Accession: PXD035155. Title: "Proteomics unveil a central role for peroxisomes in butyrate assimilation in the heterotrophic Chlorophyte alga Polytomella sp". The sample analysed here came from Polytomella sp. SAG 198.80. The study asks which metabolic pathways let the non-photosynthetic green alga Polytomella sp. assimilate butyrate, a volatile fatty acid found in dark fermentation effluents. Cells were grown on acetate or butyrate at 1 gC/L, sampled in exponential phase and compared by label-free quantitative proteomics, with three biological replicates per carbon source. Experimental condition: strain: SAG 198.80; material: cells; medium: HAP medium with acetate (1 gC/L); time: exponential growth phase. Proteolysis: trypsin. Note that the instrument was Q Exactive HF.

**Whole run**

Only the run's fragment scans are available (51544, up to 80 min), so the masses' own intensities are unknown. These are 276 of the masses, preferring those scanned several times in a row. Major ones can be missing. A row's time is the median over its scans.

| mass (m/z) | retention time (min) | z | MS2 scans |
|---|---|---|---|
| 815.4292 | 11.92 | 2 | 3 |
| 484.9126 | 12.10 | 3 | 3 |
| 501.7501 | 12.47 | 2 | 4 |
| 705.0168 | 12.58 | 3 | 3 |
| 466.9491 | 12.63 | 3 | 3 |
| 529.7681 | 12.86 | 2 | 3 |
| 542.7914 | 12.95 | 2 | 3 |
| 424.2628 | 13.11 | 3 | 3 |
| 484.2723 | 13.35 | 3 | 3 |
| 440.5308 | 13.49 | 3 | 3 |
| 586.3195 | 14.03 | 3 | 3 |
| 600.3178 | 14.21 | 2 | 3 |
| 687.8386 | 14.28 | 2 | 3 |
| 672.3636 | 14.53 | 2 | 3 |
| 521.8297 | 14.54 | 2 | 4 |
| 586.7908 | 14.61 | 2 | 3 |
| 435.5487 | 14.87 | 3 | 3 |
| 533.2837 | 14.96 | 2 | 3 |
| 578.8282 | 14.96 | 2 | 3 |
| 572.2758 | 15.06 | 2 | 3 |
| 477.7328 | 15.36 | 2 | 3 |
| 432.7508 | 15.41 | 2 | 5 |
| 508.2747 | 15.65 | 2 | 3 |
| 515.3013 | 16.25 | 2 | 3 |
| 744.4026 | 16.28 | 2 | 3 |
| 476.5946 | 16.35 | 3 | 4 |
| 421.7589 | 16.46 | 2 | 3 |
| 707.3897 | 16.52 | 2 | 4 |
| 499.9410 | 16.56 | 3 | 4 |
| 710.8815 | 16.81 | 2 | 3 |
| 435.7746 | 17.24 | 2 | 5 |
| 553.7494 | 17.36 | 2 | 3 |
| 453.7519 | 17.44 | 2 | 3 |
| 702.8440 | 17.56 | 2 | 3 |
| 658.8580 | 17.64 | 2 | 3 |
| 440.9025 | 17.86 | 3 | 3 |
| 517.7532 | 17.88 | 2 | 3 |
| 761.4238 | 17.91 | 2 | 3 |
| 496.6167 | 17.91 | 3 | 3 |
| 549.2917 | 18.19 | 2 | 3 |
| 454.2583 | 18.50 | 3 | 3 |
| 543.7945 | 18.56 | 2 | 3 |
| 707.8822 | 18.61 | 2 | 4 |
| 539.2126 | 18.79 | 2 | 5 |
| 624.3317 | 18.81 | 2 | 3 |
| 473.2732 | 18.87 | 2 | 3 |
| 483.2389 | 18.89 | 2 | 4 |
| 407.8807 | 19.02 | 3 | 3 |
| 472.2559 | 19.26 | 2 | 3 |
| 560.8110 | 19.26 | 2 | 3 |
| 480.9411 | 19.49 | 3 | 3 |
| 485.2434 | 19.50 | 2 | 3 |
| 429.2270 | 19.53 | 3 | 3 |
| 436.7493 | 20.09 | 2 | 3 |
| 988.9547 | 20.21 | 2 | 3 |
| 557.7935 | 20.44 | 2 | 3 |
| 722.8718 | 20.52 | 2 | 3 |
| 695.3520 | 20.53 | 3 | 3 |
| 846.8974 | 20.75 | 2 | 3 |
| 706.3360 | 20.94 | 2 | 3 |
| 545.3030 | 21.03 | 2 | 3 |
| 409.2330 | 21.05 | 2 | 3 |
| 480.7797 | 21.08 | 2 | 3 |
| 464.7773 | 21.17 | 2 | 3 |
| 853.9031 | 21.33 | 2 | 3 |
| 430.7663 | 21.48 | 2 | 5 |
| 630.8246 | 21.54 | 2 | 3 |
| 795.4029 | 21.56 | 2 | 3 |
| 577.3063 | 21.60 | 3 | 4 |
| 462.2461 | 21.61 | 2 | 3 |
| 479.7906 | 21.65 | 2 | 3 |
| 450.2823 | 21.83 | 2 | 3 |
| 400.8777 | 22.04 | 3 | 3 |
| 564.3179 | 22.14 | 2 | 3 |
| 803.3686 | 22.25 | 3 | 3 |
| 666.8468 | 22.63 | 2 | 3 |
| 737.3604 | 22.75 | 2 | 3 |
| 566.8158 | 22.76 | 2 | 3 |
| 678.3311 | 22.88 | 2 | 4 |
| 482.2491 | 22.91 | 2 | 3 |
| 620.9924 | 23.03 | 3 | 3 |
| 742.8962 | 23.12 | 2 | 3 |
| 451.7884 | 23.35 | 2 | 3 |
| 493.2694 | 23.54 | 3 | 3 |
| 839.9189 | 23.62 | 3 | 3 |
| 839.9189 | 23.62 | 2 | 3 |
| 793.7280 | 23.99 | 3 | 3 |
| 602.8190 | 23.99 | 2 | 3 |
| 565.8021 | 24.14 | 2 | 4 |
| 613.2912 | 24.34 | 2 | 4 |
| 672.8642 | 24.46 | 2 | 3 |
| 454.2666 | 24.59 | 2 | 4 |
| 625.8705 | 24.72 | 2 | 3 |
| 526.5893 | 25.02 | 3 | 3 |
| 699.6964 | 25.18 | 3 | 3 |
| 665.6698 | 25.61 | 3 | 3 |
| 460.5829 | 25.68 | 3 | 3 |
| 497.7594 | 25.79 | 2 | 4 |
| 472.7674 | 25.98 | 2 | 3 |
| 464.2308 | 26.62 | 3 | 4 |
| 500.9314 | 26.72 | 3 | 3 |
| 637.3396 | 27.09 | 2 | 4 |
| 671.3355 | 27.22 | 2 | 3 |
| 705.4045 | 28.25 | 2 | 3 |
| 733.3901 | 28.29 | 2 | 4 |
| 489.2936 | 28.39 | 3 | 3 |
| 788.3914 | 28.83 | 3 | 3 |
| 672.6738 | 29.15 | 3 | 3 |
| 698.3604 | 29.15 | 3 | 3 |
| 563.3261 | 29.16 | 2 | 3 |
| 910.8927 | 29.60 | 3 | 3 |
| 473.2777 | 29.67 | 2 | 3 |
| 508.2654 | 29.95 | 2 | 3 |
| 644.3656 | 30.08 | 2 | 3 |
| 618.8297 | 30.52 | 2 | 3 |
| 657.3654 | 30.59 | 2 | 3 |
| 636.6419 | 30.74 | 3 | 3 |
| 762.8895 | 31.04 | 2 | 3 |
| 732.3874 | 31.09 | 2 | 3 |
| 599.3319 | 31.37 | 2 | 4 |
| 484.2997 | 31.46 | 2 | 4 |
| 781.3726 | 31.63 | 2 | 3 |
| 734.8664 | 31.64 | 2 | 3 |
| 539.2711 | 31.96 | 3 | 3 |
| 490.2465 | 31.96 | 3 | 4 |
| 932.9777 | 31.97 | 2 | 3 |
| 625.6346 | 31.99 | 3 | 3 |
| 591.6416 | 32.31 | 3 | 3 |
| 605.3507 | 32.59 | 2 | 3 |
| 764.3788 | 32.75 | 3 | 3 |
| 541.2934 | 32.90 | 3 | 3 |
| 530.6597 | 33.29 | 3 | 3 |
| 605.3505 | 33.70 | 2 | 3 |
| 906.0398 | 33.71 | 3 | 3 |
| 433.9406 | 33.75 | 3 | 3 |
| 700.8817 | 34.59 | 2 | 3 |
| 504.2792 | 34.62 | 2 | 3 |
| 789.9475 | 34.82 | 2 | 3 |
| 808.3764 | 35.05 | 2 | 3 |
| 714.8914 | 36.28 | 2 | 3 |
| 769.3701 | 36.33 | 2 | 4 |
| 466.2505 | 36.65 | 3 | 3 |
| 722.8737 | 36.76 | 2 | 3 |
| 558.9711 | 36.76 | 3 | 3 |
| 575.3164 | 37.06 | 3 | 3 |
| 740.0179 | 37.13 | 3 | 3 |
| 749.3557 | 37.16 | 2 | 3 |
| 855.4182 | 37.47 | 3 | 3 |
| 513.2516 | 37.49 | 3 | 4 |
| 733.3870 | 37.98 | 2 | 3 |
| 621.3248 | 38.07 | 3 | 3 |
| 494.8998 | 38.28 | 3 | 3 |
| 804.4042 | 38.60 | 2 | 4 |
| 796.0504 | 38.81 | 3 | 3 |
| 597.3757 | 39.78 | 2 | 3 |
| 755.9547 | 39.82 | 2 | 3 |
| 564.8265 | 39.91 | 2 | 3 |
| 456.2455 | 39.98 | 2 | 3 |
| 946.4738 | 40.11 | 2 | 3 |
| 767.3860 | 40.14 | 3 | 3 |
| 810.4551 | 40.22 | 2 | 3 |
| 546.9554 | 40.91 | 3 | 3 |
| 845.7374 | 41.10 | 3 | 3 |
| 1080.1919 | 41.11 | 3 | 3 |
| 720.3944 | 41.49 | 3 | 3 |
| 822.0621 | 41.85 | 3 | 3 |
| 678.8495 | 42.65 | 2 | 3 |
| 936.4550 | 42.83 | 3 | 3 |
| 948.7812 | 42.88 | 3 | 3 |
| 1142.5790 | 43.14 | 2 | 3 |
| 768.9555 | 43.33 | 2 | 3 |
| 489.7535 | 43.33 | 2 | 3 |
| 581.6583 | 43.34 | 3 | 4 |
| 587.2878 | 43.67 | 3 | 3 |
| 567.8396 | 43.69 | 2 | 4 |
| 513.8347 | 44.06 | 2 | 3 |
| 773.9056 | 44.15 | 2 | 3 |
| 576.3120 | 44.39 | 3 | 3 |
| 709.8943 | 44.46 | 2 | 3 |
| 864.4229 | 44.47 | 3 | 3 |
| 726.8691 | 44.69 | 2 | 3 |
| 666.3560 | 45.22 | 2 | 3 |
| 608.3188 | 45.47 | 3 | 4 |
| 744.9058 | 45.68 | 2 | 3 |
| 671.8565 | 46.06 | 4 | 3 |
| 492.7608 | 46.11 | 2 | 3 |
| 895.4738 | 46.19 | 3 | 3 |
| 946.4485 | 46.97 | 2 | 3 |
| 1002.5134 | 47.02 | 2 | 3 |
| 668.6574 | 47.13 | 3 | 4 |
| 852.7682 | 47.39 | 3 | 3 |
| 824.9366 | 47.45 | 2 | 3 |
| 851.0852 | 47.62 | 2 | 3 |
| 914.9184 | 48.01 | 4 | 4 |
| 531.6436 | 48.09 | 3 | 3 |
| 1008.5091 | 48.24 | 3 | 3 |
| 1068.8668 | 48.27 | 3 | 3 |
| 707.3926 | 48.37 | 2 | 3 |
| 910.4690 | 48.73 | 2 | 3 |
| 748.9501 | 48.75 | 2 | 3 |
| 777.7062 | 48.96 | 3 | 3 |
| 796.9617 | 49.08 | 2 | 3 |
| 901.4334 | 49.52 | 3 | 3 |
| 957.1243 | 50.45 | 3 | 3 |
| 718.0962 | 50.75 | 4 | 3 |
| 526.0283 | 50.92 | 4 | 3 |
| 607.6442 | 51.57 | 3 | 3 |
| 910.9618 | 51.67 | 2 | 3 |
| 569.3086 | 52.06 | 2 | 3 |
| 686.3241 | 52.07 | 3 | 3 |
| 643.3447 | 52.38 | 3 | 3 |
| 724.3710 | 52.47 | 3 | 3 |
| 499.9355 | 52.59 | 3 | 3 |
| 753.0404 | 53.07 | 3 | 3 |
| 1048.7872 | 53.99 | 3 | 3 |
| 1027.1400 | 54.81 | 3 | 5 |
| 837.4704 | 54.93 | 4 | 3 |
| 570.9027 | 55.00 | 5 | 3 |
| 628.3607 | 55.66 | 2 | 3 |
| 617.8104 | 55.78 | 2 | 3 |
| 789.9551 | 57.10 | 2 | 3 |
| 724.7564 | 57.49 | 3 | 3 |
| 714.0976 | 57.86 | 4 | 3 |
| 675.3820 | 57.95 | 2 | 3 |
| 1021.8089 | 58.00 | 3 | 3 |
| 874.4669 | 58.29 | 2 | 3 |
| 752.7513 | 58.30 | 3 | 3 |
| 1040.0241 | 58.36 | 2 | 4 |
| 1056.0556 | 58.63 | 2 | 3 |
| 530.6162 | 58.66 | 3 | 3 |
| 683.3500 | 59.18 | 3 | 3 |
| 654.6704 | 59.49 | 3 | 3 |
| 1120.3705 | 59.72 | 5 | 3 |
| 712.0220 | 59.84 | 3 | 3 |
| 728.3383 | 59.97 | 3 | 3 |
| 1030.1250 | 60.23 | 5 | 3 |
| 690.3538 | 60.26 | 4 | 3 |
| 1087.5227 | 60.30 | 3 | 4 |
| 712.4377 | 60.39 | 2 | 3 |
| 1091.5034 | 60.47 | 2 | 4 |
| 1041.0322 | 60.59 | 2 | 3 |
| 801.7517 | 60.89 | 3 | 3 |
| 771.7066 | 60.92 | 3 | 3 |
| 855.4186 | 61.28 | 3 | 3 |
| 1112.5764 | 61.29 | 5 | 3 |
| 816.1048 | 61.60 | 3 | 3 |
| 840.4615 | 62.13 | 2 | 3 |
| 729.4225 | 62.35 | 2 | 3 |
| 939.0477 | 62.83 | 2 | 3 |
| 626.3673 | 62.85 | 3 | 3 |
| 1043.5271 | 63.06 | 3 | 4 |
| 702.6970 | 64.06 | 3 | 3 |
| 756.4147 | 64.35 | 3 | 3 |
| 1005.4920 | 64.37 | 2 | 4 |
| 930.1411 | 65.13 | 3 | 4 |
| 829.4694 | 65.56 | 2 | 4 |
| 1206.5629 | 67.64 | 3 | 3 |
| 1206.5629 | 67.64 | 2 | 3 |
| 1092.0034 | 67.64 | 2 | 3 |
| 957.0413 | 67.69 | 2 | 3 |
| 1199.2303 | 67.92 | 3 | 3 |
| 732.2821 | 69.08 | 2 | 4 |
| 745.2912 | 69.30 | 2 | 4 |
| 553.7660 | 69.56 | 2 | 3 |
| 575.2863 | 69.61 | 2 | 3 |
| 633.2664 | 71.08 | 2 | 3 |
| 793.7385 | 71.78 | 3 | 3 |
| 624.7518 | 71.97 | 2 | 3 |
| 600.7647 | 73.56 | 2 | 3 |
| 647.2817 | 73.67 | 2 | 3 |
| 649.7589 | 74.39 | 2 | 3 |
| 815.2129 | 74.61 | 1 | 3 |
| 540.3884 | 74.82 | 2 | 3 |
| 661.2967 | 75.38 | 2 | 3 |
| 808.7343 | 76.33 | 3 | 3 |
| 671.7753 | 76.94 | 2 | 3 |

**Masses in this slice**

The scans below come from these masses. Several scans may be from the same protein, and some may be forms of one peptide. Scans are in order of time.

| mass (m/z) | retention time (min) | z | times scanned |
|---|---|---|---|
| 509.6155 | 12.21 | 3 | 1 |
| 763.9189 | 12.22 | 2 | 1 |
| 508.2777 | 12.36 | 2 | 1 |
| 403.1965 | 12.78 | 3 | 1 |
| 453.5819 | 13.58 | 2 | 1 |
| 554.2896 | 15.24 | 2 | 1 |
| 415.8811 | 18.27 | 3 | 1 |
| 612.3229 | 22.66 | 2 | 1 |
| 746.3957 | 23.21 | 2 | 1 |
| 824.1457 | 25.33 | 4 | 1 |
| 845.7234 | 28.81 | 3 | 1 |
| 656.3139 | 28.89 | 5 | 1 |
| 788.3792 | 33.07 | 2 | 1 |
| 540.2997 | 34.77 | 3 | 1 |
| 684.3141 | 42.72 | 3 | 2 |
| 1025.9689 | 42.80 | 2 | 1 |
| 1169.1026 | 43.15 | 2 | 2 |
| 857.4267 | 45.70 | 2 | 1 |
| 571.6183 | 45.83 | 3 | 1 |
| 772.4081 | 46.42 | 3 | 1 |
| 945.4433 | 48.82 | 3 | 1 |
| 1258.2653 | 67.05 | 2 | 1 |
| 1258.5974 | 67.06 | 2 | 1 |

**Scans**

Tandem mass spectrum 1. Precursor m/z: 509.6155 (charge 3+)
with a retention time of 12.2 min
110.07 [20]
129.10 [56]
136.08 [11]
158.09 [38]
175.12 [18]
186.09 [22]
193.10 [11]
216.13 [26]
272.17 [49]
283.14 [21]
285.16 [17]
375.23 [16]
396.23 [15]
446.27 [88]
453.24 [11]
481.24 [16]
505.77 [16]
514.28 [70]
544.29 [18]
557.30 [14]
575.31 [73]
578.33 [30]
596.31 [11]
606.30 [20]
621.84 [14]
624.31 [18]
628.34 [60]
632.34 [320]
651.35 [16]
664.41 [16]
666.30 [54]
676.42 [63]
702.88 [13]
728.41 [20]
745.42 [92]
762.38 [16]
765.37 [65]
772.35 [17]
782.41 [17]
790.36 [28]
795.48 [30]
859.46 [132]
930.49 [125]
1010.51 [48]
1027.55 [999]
First choice: NAVSKPANLGEAVTR
Reliability: 0.99
Other possibilities: nothing close
Source protein: PRA1 family protein (PPAR00522_LOCUS14241, A0A7S0VCP1, Polytomella parva)
What each peak is:
  175.12 y1
  375.23 y3
  446.27 y4
  575.31 y5
  632.34 y6
  745.42 y7
  859.46 y8
  930.49 y9
  1027.55 y10
  514.28 y10^2+
  578.33 y11^2+
  621.84 y12^2+
  186.09 b2
  285.16 b3
  782.41 b8
  505.77 y10-17^2+
  651.35 b7-17
  158.09 a2
  216.13 int SK
  283.14 int PAN
  396.23 int PANL

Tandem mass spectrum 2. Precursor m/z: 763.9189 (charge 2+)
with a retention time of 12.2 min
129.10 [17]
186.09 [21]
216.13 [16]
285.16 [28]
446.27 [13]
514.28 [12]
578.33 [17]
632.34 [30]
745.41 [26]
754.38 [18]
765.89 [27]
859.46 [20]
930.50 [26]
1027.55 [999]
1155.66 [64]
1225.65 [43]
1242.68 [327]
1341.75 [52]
The same neutral mass as scan 1, in a different charge state and at about the same time. Shared peaks include scan 1's b3, y4, y6, y8, y9, y10, y10^2+ and y11^2+.
First choice: NAVSKPANLGEAVTR
Reliability: 0.99
Other possibilities: nothing close
Source protein: PRA1 family protein (PPAR00522_LOCUS14241, A0A7S0VCP1, Polytomella parva)
What each peak is:
  446.27 y4
  632.34 y6
  859.46 y8
  930.50 y9
  1027.55 y10
  514.28 y10^2+
  1155.66 y11
  578.33 y11^2+
  1242.68 y12
  1341.75 y13
  186.09 b2
  285.16 b3
  1225.65 y12-17
  216.13 int SK

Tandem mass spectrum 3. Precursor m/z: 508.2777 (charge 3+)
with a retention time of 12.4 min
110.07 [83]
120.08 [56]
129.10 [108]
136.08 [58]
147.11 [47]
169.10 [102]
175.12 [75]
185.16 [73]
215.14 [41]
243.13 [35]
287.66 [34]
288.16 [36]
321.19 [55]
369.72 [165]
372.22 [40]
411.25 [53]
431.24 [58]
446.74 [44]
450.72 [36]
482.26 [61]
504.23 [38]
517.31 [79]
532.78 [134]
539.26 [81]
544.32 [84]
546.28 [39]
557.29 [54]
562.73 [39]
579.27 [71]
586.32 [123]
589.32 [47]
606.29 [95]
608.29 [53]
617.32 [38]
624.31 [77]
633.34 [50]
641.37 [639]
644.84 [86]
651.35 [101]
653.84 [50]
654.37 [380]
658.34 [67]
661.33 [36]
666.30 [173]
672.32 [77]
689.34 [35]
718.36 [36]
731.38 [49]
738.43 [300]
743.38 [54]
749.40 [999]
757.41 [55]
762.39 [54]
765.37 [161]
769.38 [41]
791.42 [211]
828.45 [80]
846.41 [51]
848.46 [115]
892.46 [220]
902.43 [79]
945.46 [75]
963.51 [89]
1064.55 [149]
First choice: VEEKEGIPPIQQR
Reliability: 0.99
Other possibilities: nothing close
Source protein: Ubiquitin-like domain-containing protein (PPAR00522_LOCUS440, A0A7S0UQA4, Polytomella parva)
What each peak is:
  175.12 y1
  431.24 y3
  544.32 y4
  641.37 y5
  321.19 y5^2+
  738.43 y6
  369.72 y6^2+
  672.32 b6
Looks chimeric with: HTNISAHVSPC[Carbamidomethyl]FR/3 at m/z 509.25, with y4 579.27, b6 624.31, y5 666.30, y7 902.43

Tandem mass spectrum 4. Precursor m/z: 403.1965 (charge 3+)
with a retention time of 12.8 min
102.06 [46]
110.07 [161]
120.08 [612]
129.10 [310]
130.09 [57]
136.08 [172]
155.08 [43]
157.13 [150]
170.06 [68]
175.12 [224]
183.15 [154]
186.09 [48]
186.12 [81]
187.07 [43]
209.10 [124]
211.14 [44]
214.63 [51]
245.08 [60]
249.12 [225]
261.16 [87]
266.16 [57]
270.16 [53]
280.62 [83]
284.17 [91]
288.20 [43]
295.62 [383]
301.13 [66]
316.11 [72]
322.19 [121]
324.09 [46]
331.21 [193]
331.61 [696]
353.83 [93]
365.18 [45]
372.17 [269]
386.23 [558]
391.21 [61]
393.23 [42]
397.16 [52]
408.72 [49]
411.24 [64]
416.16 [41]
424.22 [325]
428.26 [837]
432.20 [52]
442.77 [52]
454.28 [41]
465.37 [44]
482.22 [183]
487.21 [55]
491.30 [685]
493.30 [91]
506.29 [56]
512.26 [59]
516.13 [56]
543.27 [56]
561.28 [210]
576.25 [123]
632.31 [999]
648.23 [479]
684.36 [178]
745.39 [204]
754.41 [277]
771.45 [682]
First choice: FEDAIAHYNK
Reliability: 0.99
Other possibilities: nothing close
Source protein: STI1 domain-containing protein (PPAR00522_LOCUS22116, A0A7S0VN33, Polytomella parva)
What each peak is:
  261.16 y2
  424.22 y3
  561.28 y4
  632.31 y5
  745.39 y6
  408.72 y7^2+
  129.10 y1-18
  130.09 y1-17
  543.27 y4-18
  249.12 a2
  316.11 int EDA
  322.19 int IAH
  372.17 int AHY
  393.23 int AIAH
  102.06 immonium E
  110.07 immonium H
  120.08 immonium F
  136.08 immonium Y

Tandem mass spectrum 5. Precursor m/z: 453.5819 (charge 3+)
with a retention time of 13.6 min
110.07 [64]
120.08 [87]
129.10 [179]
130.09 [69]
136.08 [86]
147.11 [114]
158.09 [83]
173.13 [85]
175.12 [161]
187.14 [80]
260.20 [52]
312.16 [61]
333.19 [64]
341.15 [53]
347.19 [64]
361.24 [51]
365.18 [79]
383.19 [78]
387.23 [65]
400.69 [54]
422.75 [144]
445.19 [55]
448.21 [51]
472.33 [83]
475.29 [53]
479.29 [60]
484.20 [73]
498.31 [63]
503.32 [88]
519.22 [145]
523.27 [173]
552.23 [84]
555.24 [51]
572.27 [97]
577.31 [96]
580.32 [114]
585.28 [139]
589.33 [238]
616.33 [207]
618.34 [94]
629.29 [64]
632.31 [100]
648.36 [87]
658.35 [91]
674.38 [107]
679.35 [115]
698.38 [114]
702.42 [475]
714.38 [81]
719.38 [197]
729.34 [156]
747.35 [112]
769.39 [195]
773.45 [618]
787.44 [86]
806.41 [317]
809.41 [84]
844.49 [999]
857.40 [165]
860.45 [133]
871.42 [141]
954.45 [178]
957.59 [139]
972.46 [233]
First choice: NADTLAALNKAEK
Reliability: 0.99
Other possibilities: nothing close
Source protein: STI1 domain-containing protein (PPAR00522_LOCUS22116, A0A7S0VN33, Polytomella parva)
What each peak is:
  147.11 y1
  347.19 y3
  475.29 y4
  589.33 y5
  702.42 y6
  773.45 y7
  387.23 y7^2+
  844.49 y8
  422.75 y8^2+
  957.59 y9
  479.29 y9^2+
  129.10 y1-18
  130.09 y1-17
  158.09 a2
Looks chimeric with: GAC[Carbamidomethyl]RPSLDAATLK/3 at m/z 453.91, with y2 260.20, y3 361.24, y5 503.32, y6 618.34, b8 857.40

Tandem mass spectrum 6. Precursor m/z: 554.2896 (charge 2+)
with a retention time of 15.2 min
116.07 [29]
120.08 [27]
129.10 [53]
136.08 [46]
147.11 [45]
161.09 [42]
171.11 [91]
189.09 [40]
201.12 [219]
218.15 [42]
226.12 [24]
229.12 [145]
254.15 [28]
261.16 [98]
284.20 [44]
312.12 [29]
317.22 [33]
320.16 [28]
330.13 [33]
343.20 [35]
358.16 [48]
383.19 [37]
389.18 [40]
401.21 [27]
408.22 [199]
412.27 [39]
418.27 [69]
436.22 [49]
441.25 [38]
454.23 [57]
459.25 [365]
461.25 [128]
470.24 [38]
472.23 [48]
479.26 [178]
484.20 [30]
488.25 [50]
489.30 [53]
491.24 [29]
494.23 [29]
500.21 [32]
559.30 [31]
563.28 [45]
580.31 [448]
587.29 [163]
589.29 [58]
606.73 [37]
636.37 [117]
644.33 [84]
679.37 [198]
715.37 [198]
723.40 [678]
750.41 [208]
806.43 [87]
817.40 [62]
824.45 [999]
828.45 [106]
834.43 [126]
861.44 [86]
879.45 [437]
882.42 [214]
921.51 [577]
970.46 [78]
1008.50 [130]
First choice: VEEAVTAFNK
Reliability: 0.99
Other possibilities: nothing close
Source protein: STI1 domain-containing protein (PPAR00522_LOCUS22116, A0A7S0VN33, Polytomella parva)
What each peak is:
  147.11 y1
  261.16 y2
  408.22 y3
  479.26 y4
  580.31 y5
  679.37 y6
  750.41 y7
  879.45 y8
  1008.50 y9
  229.12 b2
  358.16 b3
  129.10 y1-18
  461.25 y4-18
  563.28 y5-17
  861.44 y8-18
  201.12 a2
  312.12 int EEA-18
  320.16 int TAF
  330.13 int EEA
  343.20 int AVTA
  120.08 immonium F

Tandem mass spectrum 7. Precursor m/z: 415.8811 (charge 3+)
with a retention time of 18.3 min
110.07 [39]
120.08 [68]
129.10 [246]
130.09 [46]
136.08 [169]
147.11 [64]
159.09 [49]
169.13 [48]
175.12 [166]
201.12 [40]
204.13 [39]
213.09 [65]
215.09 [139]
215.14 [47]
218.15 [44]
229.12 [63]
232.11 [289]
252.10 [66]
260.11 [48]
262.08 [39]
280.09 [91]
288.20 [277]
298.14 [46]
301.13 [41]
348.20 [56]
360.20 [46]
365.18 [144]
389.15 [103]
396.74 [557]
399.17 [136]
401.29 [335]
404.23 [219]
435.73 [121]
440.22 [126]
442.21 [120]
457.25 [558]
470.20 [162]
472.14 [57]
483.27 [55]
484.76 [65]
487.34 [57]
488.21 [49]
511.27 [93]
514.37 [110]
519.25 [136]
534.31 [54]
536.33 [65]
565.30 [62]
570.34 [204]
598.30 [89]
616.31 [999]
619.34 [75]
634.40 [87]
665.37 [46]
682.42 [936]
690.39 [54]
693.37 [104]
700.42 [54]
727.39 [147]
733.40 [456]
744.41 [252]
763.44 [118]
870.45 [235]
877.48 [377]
First choice: C[Carbamidomethyl]VELKPDWAK
Reliability: 0.99
Other possibilities: nothing close
Source protein: STI1 domain-containing protein (PPAR00522_LOCUS22116, A0A7S0VN33, Polytomella parva)
What each peak is:
  147.11 y1
  218.15 y2
  404.23 y3
  519.25 y4
  616.31 y5
  744.41 y6
  260.11 b2
  389.15 b3
  727.39 b6
  129.10 y1-18
  130.09 y1-17
  201.12 y2-17
  598.30 y5-18
  484.76 y8-18^2+
  232.11 a2
  399.17 int PDW
  470.20 int PDWA
  159.09 immonium W

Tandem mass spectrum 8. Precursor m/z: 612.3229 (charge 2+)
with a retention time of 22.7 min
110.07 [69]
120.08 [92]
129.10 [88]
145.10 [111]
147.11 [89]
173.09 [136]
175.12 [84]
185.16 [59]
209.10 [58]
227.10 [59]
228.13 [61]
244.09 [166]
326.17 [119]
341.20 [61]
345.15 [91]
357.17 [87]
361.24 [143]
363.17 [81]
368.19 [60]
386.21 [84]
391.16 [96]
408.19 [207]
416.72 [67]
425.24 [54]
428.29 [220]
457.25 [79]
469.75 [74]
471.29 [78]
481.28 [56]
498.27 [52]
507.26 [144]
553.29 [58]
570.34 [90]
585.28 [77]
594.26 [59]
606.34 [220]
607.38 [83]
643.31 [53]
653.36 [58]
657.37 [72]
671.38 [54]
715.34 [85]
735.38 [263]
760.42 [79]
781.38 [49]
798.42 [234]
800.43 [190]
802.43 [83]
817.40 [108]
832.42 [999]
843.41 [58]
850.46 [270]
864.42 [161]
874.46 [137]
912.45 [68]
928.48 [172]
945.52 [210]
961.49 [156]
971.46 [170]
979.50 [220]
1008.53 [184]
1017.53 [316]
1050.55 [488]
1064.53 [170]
First choice: none found

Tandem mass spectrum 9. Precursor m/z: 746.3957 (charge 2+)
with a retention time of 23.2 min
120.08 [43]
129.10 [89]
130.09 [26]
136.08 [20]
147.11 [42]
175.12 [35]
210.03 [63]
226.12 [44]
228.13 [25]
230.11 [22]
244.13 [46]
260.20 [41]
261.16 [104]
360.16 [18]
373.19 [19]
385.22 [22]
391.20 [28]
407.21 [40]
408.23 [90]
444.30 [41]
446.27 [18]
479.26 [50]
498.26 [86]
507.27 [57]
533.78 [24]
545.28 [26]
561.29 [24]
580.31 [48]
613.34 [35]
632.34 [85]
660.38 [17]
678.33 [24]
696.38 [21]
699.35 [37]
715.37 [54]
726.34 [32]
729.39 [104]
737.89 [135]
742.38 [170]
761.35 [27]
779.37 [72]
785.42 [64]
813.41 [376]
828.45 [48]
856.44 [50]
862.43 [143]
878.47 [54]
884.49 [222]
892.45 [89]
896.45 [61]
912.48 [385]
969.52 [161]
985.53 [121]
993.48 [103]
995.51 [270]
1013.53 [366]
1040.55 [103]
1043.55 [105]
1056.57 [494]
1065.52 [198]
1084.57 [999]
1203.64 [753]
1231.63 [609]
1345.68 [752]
Against scan 6, the neutral mass is about 384.21 Da heavier. Recurring here: that scan's y1, y2, y3, y4 and y5. Moved by the same mass: that scan's b2 to 613.34 (b5 here), b3 to 742.38 (b6 here).
First choice: LDRVEEAVTAFNK
Reliability: 0.99
Other possibilities: nothing close
Source protein: STI1 domain-containing protein (PPAR00522_LOCUS22116, A0A7S0VN33, Polytomella parva)
What each peak is:
  147.11 y1
  261.16 y2
  408.23 y3
  479.26 y4
  580.31 y5
  632.34 y11^2+
  385.22 b3
  613.34 b5
  742.38 b6
  813.41 b7
  407.21 b7^2+
  912.48 b8
  1013.53 b9
  507.27 b9^2+
  1084.57 b10
  1231.63 b11
  1345.68 b12
  129.10 y1-18
  130.09 y1-17
  244.13 y2-17
  391.20 y3-17
  862.43 y8-17
  995.51 b9-18
  498.26 b9-18^2+
  533.78 b10-18^2+
  785.42 a7
  884.49 a8
  985.53 a9
  1056.57 a10
  1203.64 a11
  737.89 precursor-17^2+
  120.08 immonium F

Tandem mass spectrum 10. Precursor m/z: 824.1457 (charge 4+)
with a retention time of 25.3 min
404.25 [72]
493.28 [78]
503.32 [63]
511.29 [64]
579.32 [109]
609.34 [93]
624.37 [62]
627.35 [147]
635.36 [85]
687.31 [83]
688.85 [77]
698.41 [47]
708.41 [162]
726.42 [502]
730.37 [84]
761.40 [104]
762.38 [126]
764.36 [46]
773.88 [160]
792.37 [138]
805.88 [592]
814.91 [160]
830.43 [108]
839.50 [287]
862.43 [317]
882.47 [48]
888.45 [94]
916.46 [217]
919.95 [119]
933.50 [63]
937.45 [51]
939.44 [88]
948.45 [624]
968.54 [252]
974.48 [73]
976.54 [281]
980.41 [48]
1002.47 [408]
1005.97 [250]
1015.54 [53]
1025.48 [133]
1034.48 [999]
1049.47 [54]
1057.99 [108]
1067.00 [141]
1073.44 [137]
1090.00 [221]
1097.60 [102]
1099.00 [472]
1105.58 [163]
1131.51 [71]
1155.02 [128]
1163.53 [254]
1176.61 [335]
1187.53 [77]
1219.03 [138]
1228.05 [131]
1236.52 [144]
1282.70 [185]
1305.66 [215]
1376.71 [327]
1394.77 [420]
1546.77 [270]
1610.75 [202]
First choice: SKPAAATVIEEEGDGDISM[Oxidation]AEAESKEEVKEK
Reliability: 0.99
Other possibilities: nothing close
Source protein: STI1 domain-containing protein (PPAR00522_LOCUS22116, A0A7S0VN33, Polytomella parva)
What each peak is:
  404.25 y3
  503.32 y4
  761.40 y6
  976.54 y8
  1105.58 y9
  1176.61 y10
  1305.66 y11
  1376.71 y12
  688.85 y12^2+
  762.38 y13^2+
  1610.75 y14
  805.88 y14^2+
  862.43 y15^2+
  919.95 y16^2+
  948.45 y17^2+
  1005.97 y18^2+
  1034.48 y19^2+
  1099.00 y20^2+
  1163.53 y21^2+
  1228.05 y22^2+
  627.35 b7
  726.42 b8
  839.50 b9
  968.54 b10
  1097.60 b11
  730.37 y13-64^2+
  1546.77 y14-64
  773.88 y14-64^2+
  830.43 y15-64^2+
  939.44 y17-18^2+
  1002.47 y19-64^2+
  1025.48 y19-18^2+
  1067.00 y20-64^2+
  1090.00 y20-18^2+
  1155.02 y21-17^2+
  1219.03 y22-18^2+
  609.34 b7-18
  708.41 b8-18
  511.29 int PAAATV

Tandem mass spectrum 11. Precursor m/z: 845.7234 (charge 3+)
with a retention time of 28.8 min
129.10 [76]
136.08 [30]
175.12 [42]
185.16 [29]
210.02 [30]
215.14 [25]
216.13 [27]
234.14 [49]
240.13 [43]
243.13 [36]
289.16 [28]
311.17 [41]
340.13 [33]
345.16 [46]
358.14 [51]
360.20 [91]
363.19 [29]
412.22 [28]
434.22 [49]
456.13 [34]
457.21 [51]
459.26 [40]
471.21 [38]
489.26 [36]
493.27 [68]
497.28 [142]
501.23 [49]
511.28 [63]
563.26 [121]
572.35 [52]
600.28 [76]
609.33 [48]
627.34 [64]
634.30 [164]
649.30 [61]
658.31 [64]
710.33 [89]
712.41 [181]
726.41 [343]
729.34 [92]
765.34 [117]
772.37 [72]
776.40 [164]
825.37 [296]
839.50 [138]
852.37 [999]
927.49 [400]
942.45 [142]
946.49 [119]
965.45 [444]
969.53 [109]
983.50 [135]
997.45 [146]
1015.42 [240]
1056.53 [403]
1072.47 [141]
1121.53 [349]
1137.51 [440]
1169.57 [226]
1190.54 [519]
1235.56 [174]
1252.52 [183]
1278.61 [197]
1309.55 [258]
Compared with scan 10, the neutral mass is about 758.41 Da lighter. Shared peaks include that scan's b7, b8 and b9.
First choice: SKPAAATVIEEEGDGDISMAEAESK
Reliability: 0.99
Other possibilities: nothing close
Source protein: STI1 domain-containing protein (PPAR00522_LOCUS22116, A0A7S0VN33, Polytomella parva)
What each peak is:
  234.14 y2
  363.19 y3
  434.22 y4
  563.26 y5
  634.30 y6
  765.34 y7
  852.37 y8
  965.45 y9
  1137.51 y11
  1252.52 y12
  1309.55 y13
  216.13 b2
  627.34 b7
  726.41 b8
  839.50 b9
  129.10 y1-18
  609.33 b7-18
  240.13 int PAA
  311.17 int PAAA
  412.22 int PAAAT
  511.28 int PAAATV

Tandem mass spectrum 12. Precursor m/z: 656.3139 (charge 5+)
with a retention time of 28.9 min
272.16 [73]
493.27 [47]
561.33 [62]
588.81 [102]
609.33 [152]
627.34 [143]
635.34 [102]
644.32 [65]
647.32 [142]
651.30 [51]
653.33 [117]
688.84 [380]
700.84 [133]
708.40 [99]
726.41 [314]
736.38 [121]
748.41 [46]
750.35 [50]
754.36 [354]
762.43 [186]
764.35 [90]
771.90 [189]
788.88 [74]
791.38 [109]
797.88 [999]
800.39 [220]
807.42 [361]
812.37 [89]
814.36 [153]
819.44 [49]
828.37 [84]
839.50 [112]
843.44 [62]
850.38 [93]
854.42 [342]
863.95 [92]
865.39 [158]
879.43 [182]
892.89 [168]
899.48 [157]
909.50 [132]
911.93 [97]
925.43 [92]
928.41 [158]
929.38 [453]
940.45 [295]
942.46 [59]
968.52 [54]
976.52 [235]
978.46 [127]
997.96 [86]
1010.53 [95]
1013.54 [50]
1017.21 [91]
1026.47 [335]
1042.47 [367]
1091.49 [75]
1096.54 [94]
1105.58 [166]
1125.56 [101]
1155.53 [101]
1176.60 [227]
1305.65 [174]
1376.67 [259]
Against scan 10, the neutral mass is about 16.02 Da lighter. Recurring here: that scan's b8, b9, b10, y8, y9, y10, y11 and y12^2+. Shifted by that mass, divided by the ion's charge: that scan's y13^2+ to 754.36, y14^2+ to 797.88, y15^2+ to 854.42, y16^2+ to 911.93, y17^2+ to 940.45.
First choice: SKPAAATVIEEEGDGDISMAEAESKEEVKEK
Reliability: 0.99
Other possibilities: nothing close
Source protein: STI1 domain-containing protein (PPAR00522_LOCUS22116, A0A7S0VN33, Polytomella parva)
What each peak is:
  976.52 y8
  1105.58 y9
  1176.60 y10
  588.81 y10^2+
  1305.65 y11
  653.33 y11^2+
  1376.67 y12
  688.84 y12^2+
  754.36 y13^2+
  797.88 y14^2+
  854.42 y15^2+
  911.93 y16^2+
  940.45 y17^2+
  997.96 y18^2+
  1026.47 y19^2+
  1155.53 y21^2+
  627.34 b7
  726.41 b8
  839.50 b9
  968.52 b10
  644.32 y11-18^2+
  788.88 y14-18^2+
  609.33 b7-18
  708.40 b8-18
  1042.47 b21-18^2+
  272.16 int ATV

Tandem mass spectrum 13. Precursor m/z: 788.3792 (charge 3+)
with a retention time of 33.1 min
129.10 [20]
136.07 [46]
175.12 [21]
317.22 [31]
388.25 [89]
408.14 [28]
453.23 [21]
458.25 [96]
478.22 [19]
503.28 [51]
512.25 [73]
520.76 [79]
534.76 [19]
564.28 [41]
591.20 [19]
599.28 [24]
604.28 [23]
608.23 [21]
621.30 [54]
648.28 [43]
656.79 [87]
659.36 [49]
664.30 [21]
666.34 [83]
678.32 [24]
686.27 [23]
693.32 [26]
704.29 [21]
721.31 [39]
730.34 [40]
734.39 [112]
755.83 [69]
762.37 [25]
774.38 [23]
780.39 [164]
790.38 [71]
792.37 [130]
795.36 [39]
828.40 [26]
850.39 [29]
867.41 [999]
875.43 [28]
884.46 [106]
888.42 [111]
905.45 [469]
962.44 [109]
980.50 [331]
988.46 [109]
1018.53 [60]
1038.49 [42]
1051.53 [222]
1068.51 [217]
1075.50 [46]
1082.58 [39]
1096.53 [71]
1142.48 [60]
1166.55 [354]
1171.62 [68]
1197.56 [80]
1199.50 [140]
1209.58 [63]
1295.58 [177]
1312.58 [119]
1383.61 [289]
First choice: LGAANHGLGNYEDAISNYDAGLK
Reliability: 0.99
Other possibilities: nothing close
Source protein: STI1 domain-containing protein (PPAR00522_LOCUS22116, A0A7S0VN33, Polytomella parva)
What each peak is:
  317.22 y3
  388.25 y4
  503.28 y5
  666.34 y6
  780.39 y7
  867.41 y8
  980.50 y9
  1051.53 y10
  1166.55 y11
  1295.58 y12
  564.28 b6
  621.30 b7
  734.39 b8
  905.45 b10
  453.23 b10^2+
  1068.51 b11
  534.76 b11^2+
  1197.56 b12
  599.28 b12^2+
  1312.58 b13
  656.79 b13^2+
  1383.61 b14
  792.37 b16^2+
  129.10 y1-18
  762.37 y7-18
  850.39 y8-17
  721.31 y13-17^2+
  604.28 b7-17
  774.38 b9-17
  888.42 b10-17
  648.28 b13-17^2+
  408.14 int YED
  478.22 int ISNY
  136.07 immonium Y

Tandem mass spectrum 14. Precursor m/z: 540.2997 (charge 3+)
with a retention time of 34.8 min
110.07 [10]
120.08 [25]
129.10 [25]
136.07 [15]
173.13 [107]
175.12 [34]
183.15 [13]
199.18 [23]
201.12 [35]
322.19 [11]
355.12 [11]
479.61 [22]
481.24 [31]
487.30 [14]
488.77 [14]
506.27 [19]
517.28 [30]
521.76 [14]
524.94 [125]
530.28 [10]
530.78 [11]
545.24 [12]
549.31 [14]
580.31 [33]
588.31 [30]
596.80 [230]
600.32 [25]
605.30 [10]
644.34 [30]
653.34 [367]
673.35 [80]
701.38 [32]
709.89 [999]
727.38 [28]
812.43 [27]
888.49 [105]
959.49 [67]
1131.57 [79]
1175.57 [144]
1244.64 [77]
First choice: SILLDTFRGEQALR
Reliability: 0.99
Other possibilities: nothing close
Source protein: Ribosome production factor 2 homolog (PPAR00522_LOCUS14616, A0A7S0V4Q9, Polytomella parva)
What each peak is:
  175.12 y1
  487.30 y4
  673.35 y6
  488.77 y8^2+
  596.80 y10^2+
  653.34 y11^2+
  709.89 y12^2+
  201.12 b2
  812.43 y7-17
  959.49 y8-17
  530.28 y9-18^2+
  530.78 y9-17^2+
  1175.57 y10-17
  644.34 y11-18^2+
  173.13 a2
  120.08 immonium F

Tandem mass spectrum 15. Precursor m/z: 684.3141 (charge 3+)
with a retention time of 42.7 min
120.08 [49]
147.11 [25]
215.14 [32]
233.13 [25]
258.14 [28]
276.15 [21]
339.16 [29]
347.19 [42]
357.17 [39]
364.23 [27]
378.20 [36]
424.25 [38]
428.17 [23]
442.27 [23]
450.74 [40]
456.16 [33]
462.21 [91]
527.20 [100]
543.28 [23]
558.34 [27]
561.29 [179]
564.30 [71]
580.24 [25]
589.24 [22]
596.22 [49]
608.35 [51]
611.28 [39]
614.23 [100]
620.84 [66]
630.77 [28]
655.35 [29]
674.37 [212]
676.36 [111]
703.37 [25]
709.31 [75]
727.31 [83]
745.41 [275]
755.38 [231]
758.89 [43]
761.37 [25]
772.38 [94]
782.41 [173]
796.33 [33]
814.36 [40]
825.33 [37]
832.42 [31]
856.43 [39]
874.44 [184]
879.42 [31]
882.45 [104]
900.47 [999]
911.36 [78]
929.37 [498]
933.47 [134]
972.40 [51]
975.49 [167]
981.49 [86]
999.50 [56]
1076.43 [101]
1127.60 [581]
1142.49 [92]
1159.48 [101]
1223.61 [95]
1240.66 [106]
First choice: SAC[Carbamidomethyl]HASLSDFTEALVDAEK
Reliability: 0.99
Other possibilities: nothing close
Source protein: STI1 domain-containing protein (PPAR00522_LOCUS22116, A0A7S0VN33, Polytomella parva)
What each peak is:
  147.11 y1
  276.15 y2
  347.19 y3
  462.21 y4
  561.29 y5
  674.37 y6
  745.41 y7
  874.44 y8
  975.49 y9
  456.16 b4
  527.20 b5
  614.23 b6
  727.31 b7
  814.36 b8
  929.37 b9
  1076.43 b10
  589.24 b11^2+
  258.14 y2-18
  543.28 y5-18
  856.43 y8-18
  596.22 b6-18
  709.31 b7-18
  796.33 b8-18
  911.36 b9-18
  1159.48 b11-18
  580.24 b11-18^2+
  428.17 a4
  120.08 immonium F

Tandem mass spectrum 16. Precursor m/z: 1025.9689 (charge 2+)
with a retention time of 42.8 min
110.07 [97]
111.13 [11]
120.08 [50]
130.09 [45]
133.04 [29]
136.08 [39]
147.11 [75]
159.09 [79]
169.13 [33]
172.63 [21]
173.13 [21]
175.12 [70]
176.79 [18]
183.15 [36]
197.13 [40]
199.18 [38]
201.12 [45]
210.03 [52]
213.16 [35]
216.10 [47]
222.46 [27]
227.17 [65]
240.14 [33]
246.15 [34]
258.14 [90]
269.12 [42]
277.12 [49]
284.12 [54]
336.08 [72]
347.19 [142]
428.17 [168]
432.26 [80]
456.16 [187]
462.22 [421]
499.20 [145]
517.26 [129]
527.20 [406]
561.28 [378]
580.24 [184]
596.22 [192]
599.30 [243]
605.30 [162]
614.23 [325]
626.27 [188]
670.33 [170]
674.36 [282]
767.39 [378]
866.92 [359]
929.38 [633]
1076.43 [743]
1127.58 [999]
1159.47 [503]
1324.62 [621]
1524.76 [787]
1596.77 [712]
Same neutral mass as scan 15, in a different charge state and at about the same time. Recurring here: that scan's b6, b9, b10, y1, y3, y4, y5 and y6.
First choice: SAC[Carbamidomethyl]HASLSDFTEALVDAEK
Reliability: 0.99
Other possibilities: nothing close
Source protein: STI1 domain-containing protein (PPAR00522_LOCUS22116, A0A7S0VN33, Polytomella parva)
What each peak is:
  147.11 y1
  347.19 y3
  462.22 y4
  561.28 y5
  674.36 y6
  1324.62 y12
  1524.76 y14
  866.92 y16^2+
  456.16 b4
  527.20 b5
  614.23 b6
  929.38 b9
  1076.43 b10
  130.09 y1-17
  258.14 y2-18
  596.22 b6-18
  1159.47 b11-18
  580.24 b11-18^2+
  428.17 a4
  499.20 a5
  173.13 int SL-28
  201.12 int SL
  213.16 int LV
  110.07 immonium H
  120.08 immonium F
  133.04 immonium C(cam)

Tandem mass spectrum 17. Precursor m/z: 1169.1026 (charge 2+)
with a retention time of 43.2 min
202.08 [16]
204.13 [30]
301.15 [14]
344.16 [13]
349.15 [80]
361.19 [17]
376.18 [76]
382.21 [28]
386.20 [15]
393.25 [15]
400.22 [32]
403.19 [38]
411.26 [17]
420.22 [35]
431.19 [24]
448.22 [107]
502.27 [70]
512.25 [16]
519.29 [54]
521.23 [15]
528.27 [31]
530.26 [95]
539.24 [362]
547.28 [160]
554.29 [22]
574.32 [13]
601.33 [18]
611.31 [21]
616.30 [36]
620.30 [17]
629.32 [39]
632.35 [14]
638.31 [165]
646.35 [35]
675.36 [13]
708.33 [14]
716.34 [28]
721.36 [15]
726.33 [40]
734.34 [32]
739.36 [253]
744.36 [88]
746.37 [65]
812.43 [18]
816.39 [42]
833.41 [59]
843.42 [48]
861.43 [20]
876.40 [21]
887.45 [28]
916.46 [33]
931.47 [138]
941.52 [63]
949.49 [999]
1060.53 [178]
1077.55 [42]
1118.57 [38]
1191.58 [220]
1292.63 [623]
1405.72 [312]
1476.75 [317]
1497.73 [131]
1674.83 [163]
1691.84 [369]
First choice: no peptide assigned

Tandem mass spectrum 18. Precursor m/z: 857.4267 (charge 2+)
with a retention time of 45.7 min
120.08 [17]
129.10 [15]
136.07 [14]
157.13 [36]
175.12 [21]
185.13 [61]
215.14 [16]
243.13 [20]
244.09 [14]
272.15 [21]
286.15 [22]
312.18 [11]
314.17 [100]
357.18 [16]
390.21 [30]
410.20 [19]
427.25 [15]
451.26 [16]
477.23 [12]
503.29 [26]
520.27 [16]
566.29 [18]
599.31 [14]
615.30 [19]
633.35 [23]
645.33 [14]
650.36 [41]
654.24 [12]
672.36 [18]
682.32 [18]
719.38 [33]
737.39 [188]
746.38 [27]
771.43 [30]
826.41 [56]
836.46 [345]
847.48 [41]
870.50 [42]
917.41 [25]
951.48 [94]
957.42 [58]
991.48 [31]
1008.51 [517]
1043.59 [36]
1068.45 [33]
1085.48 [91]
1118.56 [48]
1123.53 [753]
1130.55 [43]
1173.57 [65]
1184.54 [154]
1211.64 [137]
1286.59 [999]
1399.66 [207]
First choice: ALELYDGDVSFLTNR via the M+1 peak
Reliability: 0.99
Other possibilities: nothing close
Source protein: STI1 domain-containing protein (PPAR00522_LOCUS22116, A0A7S0VN33, Polytomella parva)
What each peak is:
  175.12 y1
  390.21 y3
  503.29 y4
  650.36 y5
  737.39 y6
  836.46 y7
  951.48 y8
  1008.51 y9
  1123.53 y10
  1286.59 y11
  185.13 b2
  314.17 b3
  427.25 b4
  719.38 y6-18
  991.48 y9-17
  157.13 a2
  215.14 int LT
  243.13 int LE
  120.08 immonium F
  136.07 immonium Y

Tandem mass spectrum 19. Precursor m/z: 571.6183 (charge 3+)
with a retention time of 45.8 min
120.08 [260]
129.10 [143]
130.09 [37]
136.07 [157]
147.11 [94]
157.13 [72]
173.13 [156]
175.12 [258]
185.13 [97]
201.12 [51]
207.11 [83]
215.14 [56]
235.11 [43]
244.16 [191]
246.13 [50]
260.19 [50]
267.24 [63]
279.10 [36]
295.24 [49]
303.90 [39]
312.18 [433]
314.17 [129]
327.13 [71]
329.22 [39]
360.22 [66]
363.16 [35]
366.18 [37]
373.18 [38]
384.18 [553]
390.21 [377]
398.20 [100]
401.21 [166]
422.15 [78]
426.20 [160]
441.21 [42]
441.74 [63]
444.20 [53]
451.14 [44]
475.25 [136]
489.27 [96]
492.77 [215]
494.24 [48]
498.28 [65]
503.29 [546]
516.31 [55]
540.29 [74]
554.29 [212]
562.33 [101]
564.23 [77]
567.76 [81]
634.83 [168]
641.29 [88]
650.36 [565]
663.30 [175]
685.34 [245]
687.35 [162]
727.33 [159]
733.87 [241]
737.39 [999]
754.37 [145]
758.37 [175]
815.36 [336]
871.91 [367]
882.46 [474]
First choice: ALELYDGDVSFLTNR
Reliability: 0.99
Other possibilities: nothing close
Source protein: STI1 domain-containing protein (PPAR00522_LOCUS22116, A0A7S0VN33, Polytomella parva)
What each peak is:
  175.12 y1
  390.21 y3
  503.29 y4
  650.36 y5
  737.39 y6
  185.13 b2
  314.17 b3
  373.18 y3-17
  157.13 a2
  451.14 int YDGD
  120.08 immonium F
  136.07 immonium Y

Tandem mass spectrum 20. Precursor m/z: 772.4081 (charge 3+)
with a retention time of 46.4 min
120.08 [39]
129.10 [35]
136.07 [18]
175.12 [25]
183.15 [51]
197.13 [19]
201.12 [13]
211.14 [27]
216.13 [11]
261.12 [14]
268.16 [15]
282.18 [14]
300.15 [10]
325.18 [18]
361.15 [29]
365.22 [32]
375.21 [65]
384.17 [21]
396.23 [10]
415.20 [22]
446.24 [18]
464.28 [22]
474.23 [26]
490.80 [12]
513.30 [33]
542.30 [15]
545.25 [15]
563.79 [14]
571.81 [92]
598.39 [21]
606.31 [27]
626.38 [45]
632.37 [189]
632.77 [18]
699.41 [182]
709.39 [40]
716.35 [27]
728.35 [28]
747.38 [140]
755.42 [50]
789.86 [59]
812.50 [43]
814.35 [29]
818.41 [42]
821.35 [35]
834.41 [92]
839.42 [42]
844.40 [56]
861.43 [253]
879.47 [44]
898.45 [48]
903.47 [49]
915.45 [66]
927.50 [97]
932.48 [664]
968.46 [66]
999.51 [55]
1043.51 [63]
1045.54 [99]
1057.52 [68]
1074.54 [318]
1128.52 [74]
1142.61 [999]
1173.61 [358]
First choice: KGDVLLEFDGVPIANDGTVSLR
Reliability: 0.90
Other possibilities: nothing close
Source protein: Protease Do-like PDZ domain-containing protein (PPAR00522_LOCUS7646, A0A7S0UWI1, Polytomella parva)
What each peak is:
  175.12 y1
  632.37 y6
  861.43 y8
  932.48 y9
  1142.61 y11
  571.81 y11^2+
  513.30 b5
  626.38 b6
  755.42 b7
  1074.54 b10
  1173.61 b11
  844.40 y8-17
  915.45 y9-17
  999.51 b9-18
  1057.52 b10-17
  598.39 a6
  183.15 int PI-28
  197.13 int VP
  201.12 int TV
  211.14 int PI
  282.18 int PIA
  120.08 immonium F

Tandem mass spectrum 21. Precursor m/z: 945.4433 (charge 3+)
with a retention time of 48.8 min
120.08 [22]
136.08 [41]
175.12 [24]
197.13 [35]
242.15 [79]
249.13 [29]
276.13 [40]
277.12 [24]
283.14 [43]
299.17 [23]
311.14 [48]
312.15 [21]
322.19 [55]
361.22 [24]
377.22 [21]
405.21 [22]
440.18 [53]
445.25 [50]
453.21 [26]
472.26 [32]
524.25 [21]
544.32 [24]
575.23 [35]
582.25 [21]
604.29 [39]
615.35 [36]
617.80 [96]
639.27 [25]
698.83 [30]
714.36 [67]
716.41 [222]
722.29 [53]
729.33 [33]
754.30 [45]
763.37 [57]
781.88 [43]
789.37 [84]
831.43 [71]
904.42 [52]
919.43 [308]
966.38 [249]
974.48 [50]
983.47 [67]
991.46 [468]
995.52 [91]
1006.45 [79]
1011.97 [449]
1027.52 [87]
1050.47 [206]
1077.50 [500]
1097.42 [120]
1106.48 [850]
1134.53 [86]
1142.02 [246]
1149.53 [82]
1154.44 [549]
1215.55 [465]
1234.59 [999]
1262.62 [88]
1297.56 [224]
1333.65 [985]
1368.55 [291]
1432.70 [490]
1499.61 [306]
First choice: AAVYFEMGQFEEVVKDC[Carbamidomethyl]DTAVNVGR
Reliability: 0.99
Other possibilities: nothing close
Source protein: STI1 domain-containing protein (PPAR00522_LOCUS22116, A0A7S0VN33, Polytomella parva)
What each peak is:
  175.12 y1
  445.25 y4
  544.32 y5
  615.35 y6
  716.41 y7
  831.43 y8
  991.46 y9
  1106.48 y10
  1234.59 y11
  617.80 y11^2+
  1333.65 y12
  1432.70 y13
  919.43 y16^2+
  983.47 y17^2+
  1011.97 y18^2+
  1077.50 y19^2+
  1142.02 y20^2+
  1215.55 y21^2+
  242.15 b3
  405.21 b4
  276.13 int QF
  277.12 int FE
  283.14 int YF-28
  311.14 int YF
  440.18 int YFE
  120.08 immonium F
  136.08 immonium Y

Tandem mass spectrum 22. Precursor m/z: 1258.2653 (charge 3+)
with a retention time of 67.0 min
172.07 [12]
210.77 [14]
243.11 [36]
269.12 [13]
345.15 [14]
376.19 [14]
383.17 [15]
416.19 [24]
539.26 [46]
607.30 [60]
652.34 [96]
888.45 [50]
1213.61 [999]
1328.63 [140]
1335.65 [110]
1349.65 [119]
First choice: GNAAFSAGNFEEAIEFFTQAIDIDPNNHVLYSNR via the M+1 peak
Reliability: 0.50
Other possibilities: GNAAFSAGN[Deamidated]FEEAIEFFTQAIDIDPNNHVLYSNR (confidence 0.05)
A deamidated peptide is hard to tell from a heavier isotope of the unmodified one.
Source protein: STI1 domain-containing protein (PPAR00522_LOCUS22116, A0A7S0VN33, Polytomella parva), if the peptide is right
What each peak is for the leading candidate:
  376.19 y3
  539.26 y4
  652.34 y5
  1213.61 y10
  607.30 y10^2+
  1328.63 y11
  172.07 b2
  243.11 b3

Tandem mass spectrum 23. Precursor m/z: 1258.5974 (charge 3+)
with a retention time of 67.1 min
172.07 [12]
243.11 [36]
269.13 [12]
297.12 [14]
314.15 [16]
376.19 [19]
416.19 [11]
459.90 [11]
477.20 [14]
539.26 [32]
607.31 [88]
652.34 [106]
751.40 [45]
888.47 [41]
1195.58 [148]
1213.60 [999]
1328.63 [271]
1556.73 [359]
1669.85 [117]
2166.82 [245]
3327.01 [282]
First choice: GNAAFSAGNFEEAIEFFTQAIDIDPNNHVLYSNR via the M+2 peak
Reliability: 0.80
Other possibilities: GNAAFSAGN[Deamidated]FEEAIEFFTQAIDIDPNNHVLYSNR via the M+1 peak (confidence 0.10)
A deamidated peptide is hard to tell from a heavier isotope of the unmodified one.
Source protein: STI1 domain-containing protein (PPAR00522_LOCUS22116, A0A7S0VN33, Polytomella parva)
What each peak is for the leading candidate:
  376.19 y3
  539.26 y4
  652.34 y5
  751.40 y6
  888.47 y7
  1213.60 y10
  607.31 y10^2+
  1328.63 y11
  1556.73 y13
  1669.85 y14
  172.07 b2
  243.11 b3
  314.15 b4
  1195.58 y10-18
  297.12 b4-17

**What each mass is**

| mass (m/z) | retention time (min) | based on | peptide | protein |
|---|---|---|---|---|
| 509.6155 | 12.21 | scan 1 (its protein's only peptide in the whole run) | NAVSKPANLGEAVTR | PRA1 family protein (A0A7S0VCP1) (rests on one peptide) |
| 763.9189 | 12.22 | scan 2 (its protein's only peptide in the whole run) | NAVSKPANLGEAVTR | PRA1 family protein (A0A7S0VCP1) (rests on one peptide) |
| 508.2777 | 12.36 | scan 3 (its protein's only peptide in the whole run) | VEEKEGIPPIQQR | Ubiquitin-like domain-containing protein (A0A7S0UQA4) (rests on one peptide) |
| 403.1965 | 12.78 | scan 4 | FEDAIAHYNK | STI1 domain-containing protein (A0A7S0VN33) |
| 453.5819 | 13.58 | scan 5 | NADTLAALNKAEK | STI1 domain-containing protein (A0A7S0VN33) |
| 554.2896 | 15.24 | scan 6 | VEEAVTAFNK | STI1 domain-containing protein (A0A7S0VN33) |
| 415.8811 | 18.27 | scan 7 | C[Carbamidomethyl]VELKPDWAK | STI1 domain-containing protein (A0A7S0VN33) |
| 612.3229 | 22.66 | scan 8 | not assigned | - |
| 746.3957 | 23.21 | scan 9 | LDRVEEAVTAFNK | STI1 domain-containing protein (A0A7S0VN33) |
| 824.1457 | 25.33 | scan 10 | SKPAAATVIEEEGDGDISM[Oxidation]AEAESKEEVKEK | STI1 domain-containing protein (A0A7S0VN33) |
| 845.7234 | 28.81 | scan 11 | SKPAAATVIEEEGDGDISMAEAESK | STI1 domain-containing protein (A0A7S0VN33) |
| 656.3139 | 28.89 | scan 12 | SKPAAATVIEEEGDGDISMAEAESKEEVKEK | STI1 domain-containing protein (A0A7S0VN33) |
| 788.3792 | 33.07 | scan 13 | LGAANHGLGNYEDAISNYDAGLK | STI1 domain-containing protein (A0A7S0VN33) |
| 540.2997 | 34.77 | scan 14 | SILLDTFRGEQALR | Ribosome production factor 2 homolog (A0A7S0V4Q9) |
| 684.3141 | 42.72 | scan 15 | SAC[Carbamidomethyl]HASLSDFTEALVDAEK | STI1 domain-containing protein (A0A7S0VN33) |
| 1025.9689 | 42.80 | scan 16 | SAC[Carbamidomethyl]HASLSDFTEALVDAEK | STI1 domain-containing protein (A0A7S0VN33) |
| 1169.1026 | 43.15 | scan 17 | not assigned | - |
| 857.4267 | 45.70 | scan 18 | ALELYDGDVSFLTNR via the M+1 peak | STI1 domain-containing protein (A0A7S0VN33) |
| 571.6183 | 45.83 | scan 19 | ALELYDGDVSFLTNR | STI1 domain-containing protein (A0A7S0VN33) |
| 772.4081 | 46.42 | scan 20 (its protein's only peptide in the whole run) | KGDVLLEFDGVPIANDGTVSLR | Protease Do-like PDZ domain-containing protein (A0A7S0UWI1) (rests on one peptide) |
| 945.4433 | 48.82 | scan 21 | AAVYFEMGQFEEVVKDC[Carbamidomethyl]DTAVNVGR | STI1 domain-containing protein (A0A7S0VN33) |
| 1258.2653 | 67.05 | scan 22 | GNAAFSAGNFEEAIEFFTQAIDIDPNNHVLYSNR via the M+1 peak (uncertain) | STI1 domain-containing protein (A0A7S0VN33), if the peptide is right |
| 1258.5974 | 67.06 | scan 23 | GNAAFSAGNFEEAIEFFTQAIDIDPNNHVLYSNR via the M+2 peak (uncertain) | STI1 domain-containing protein (A0A7S0VN33) |

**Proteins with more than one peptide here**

- Scans 4, 5, 6, 7, 9, 10, 11, 12, 13, 15, 16, 18, 19, 21 and 23: 12 peptides of STI1 domain-containing protein (PPAR00522_LOCUS22116, A0A7S0VN33, Polytomella parva). These scans cover residues 9-71, 76-98, 212-242, 283-332, 355-367 and 374-386 of its 596 residues. Scan 22 may belong here too.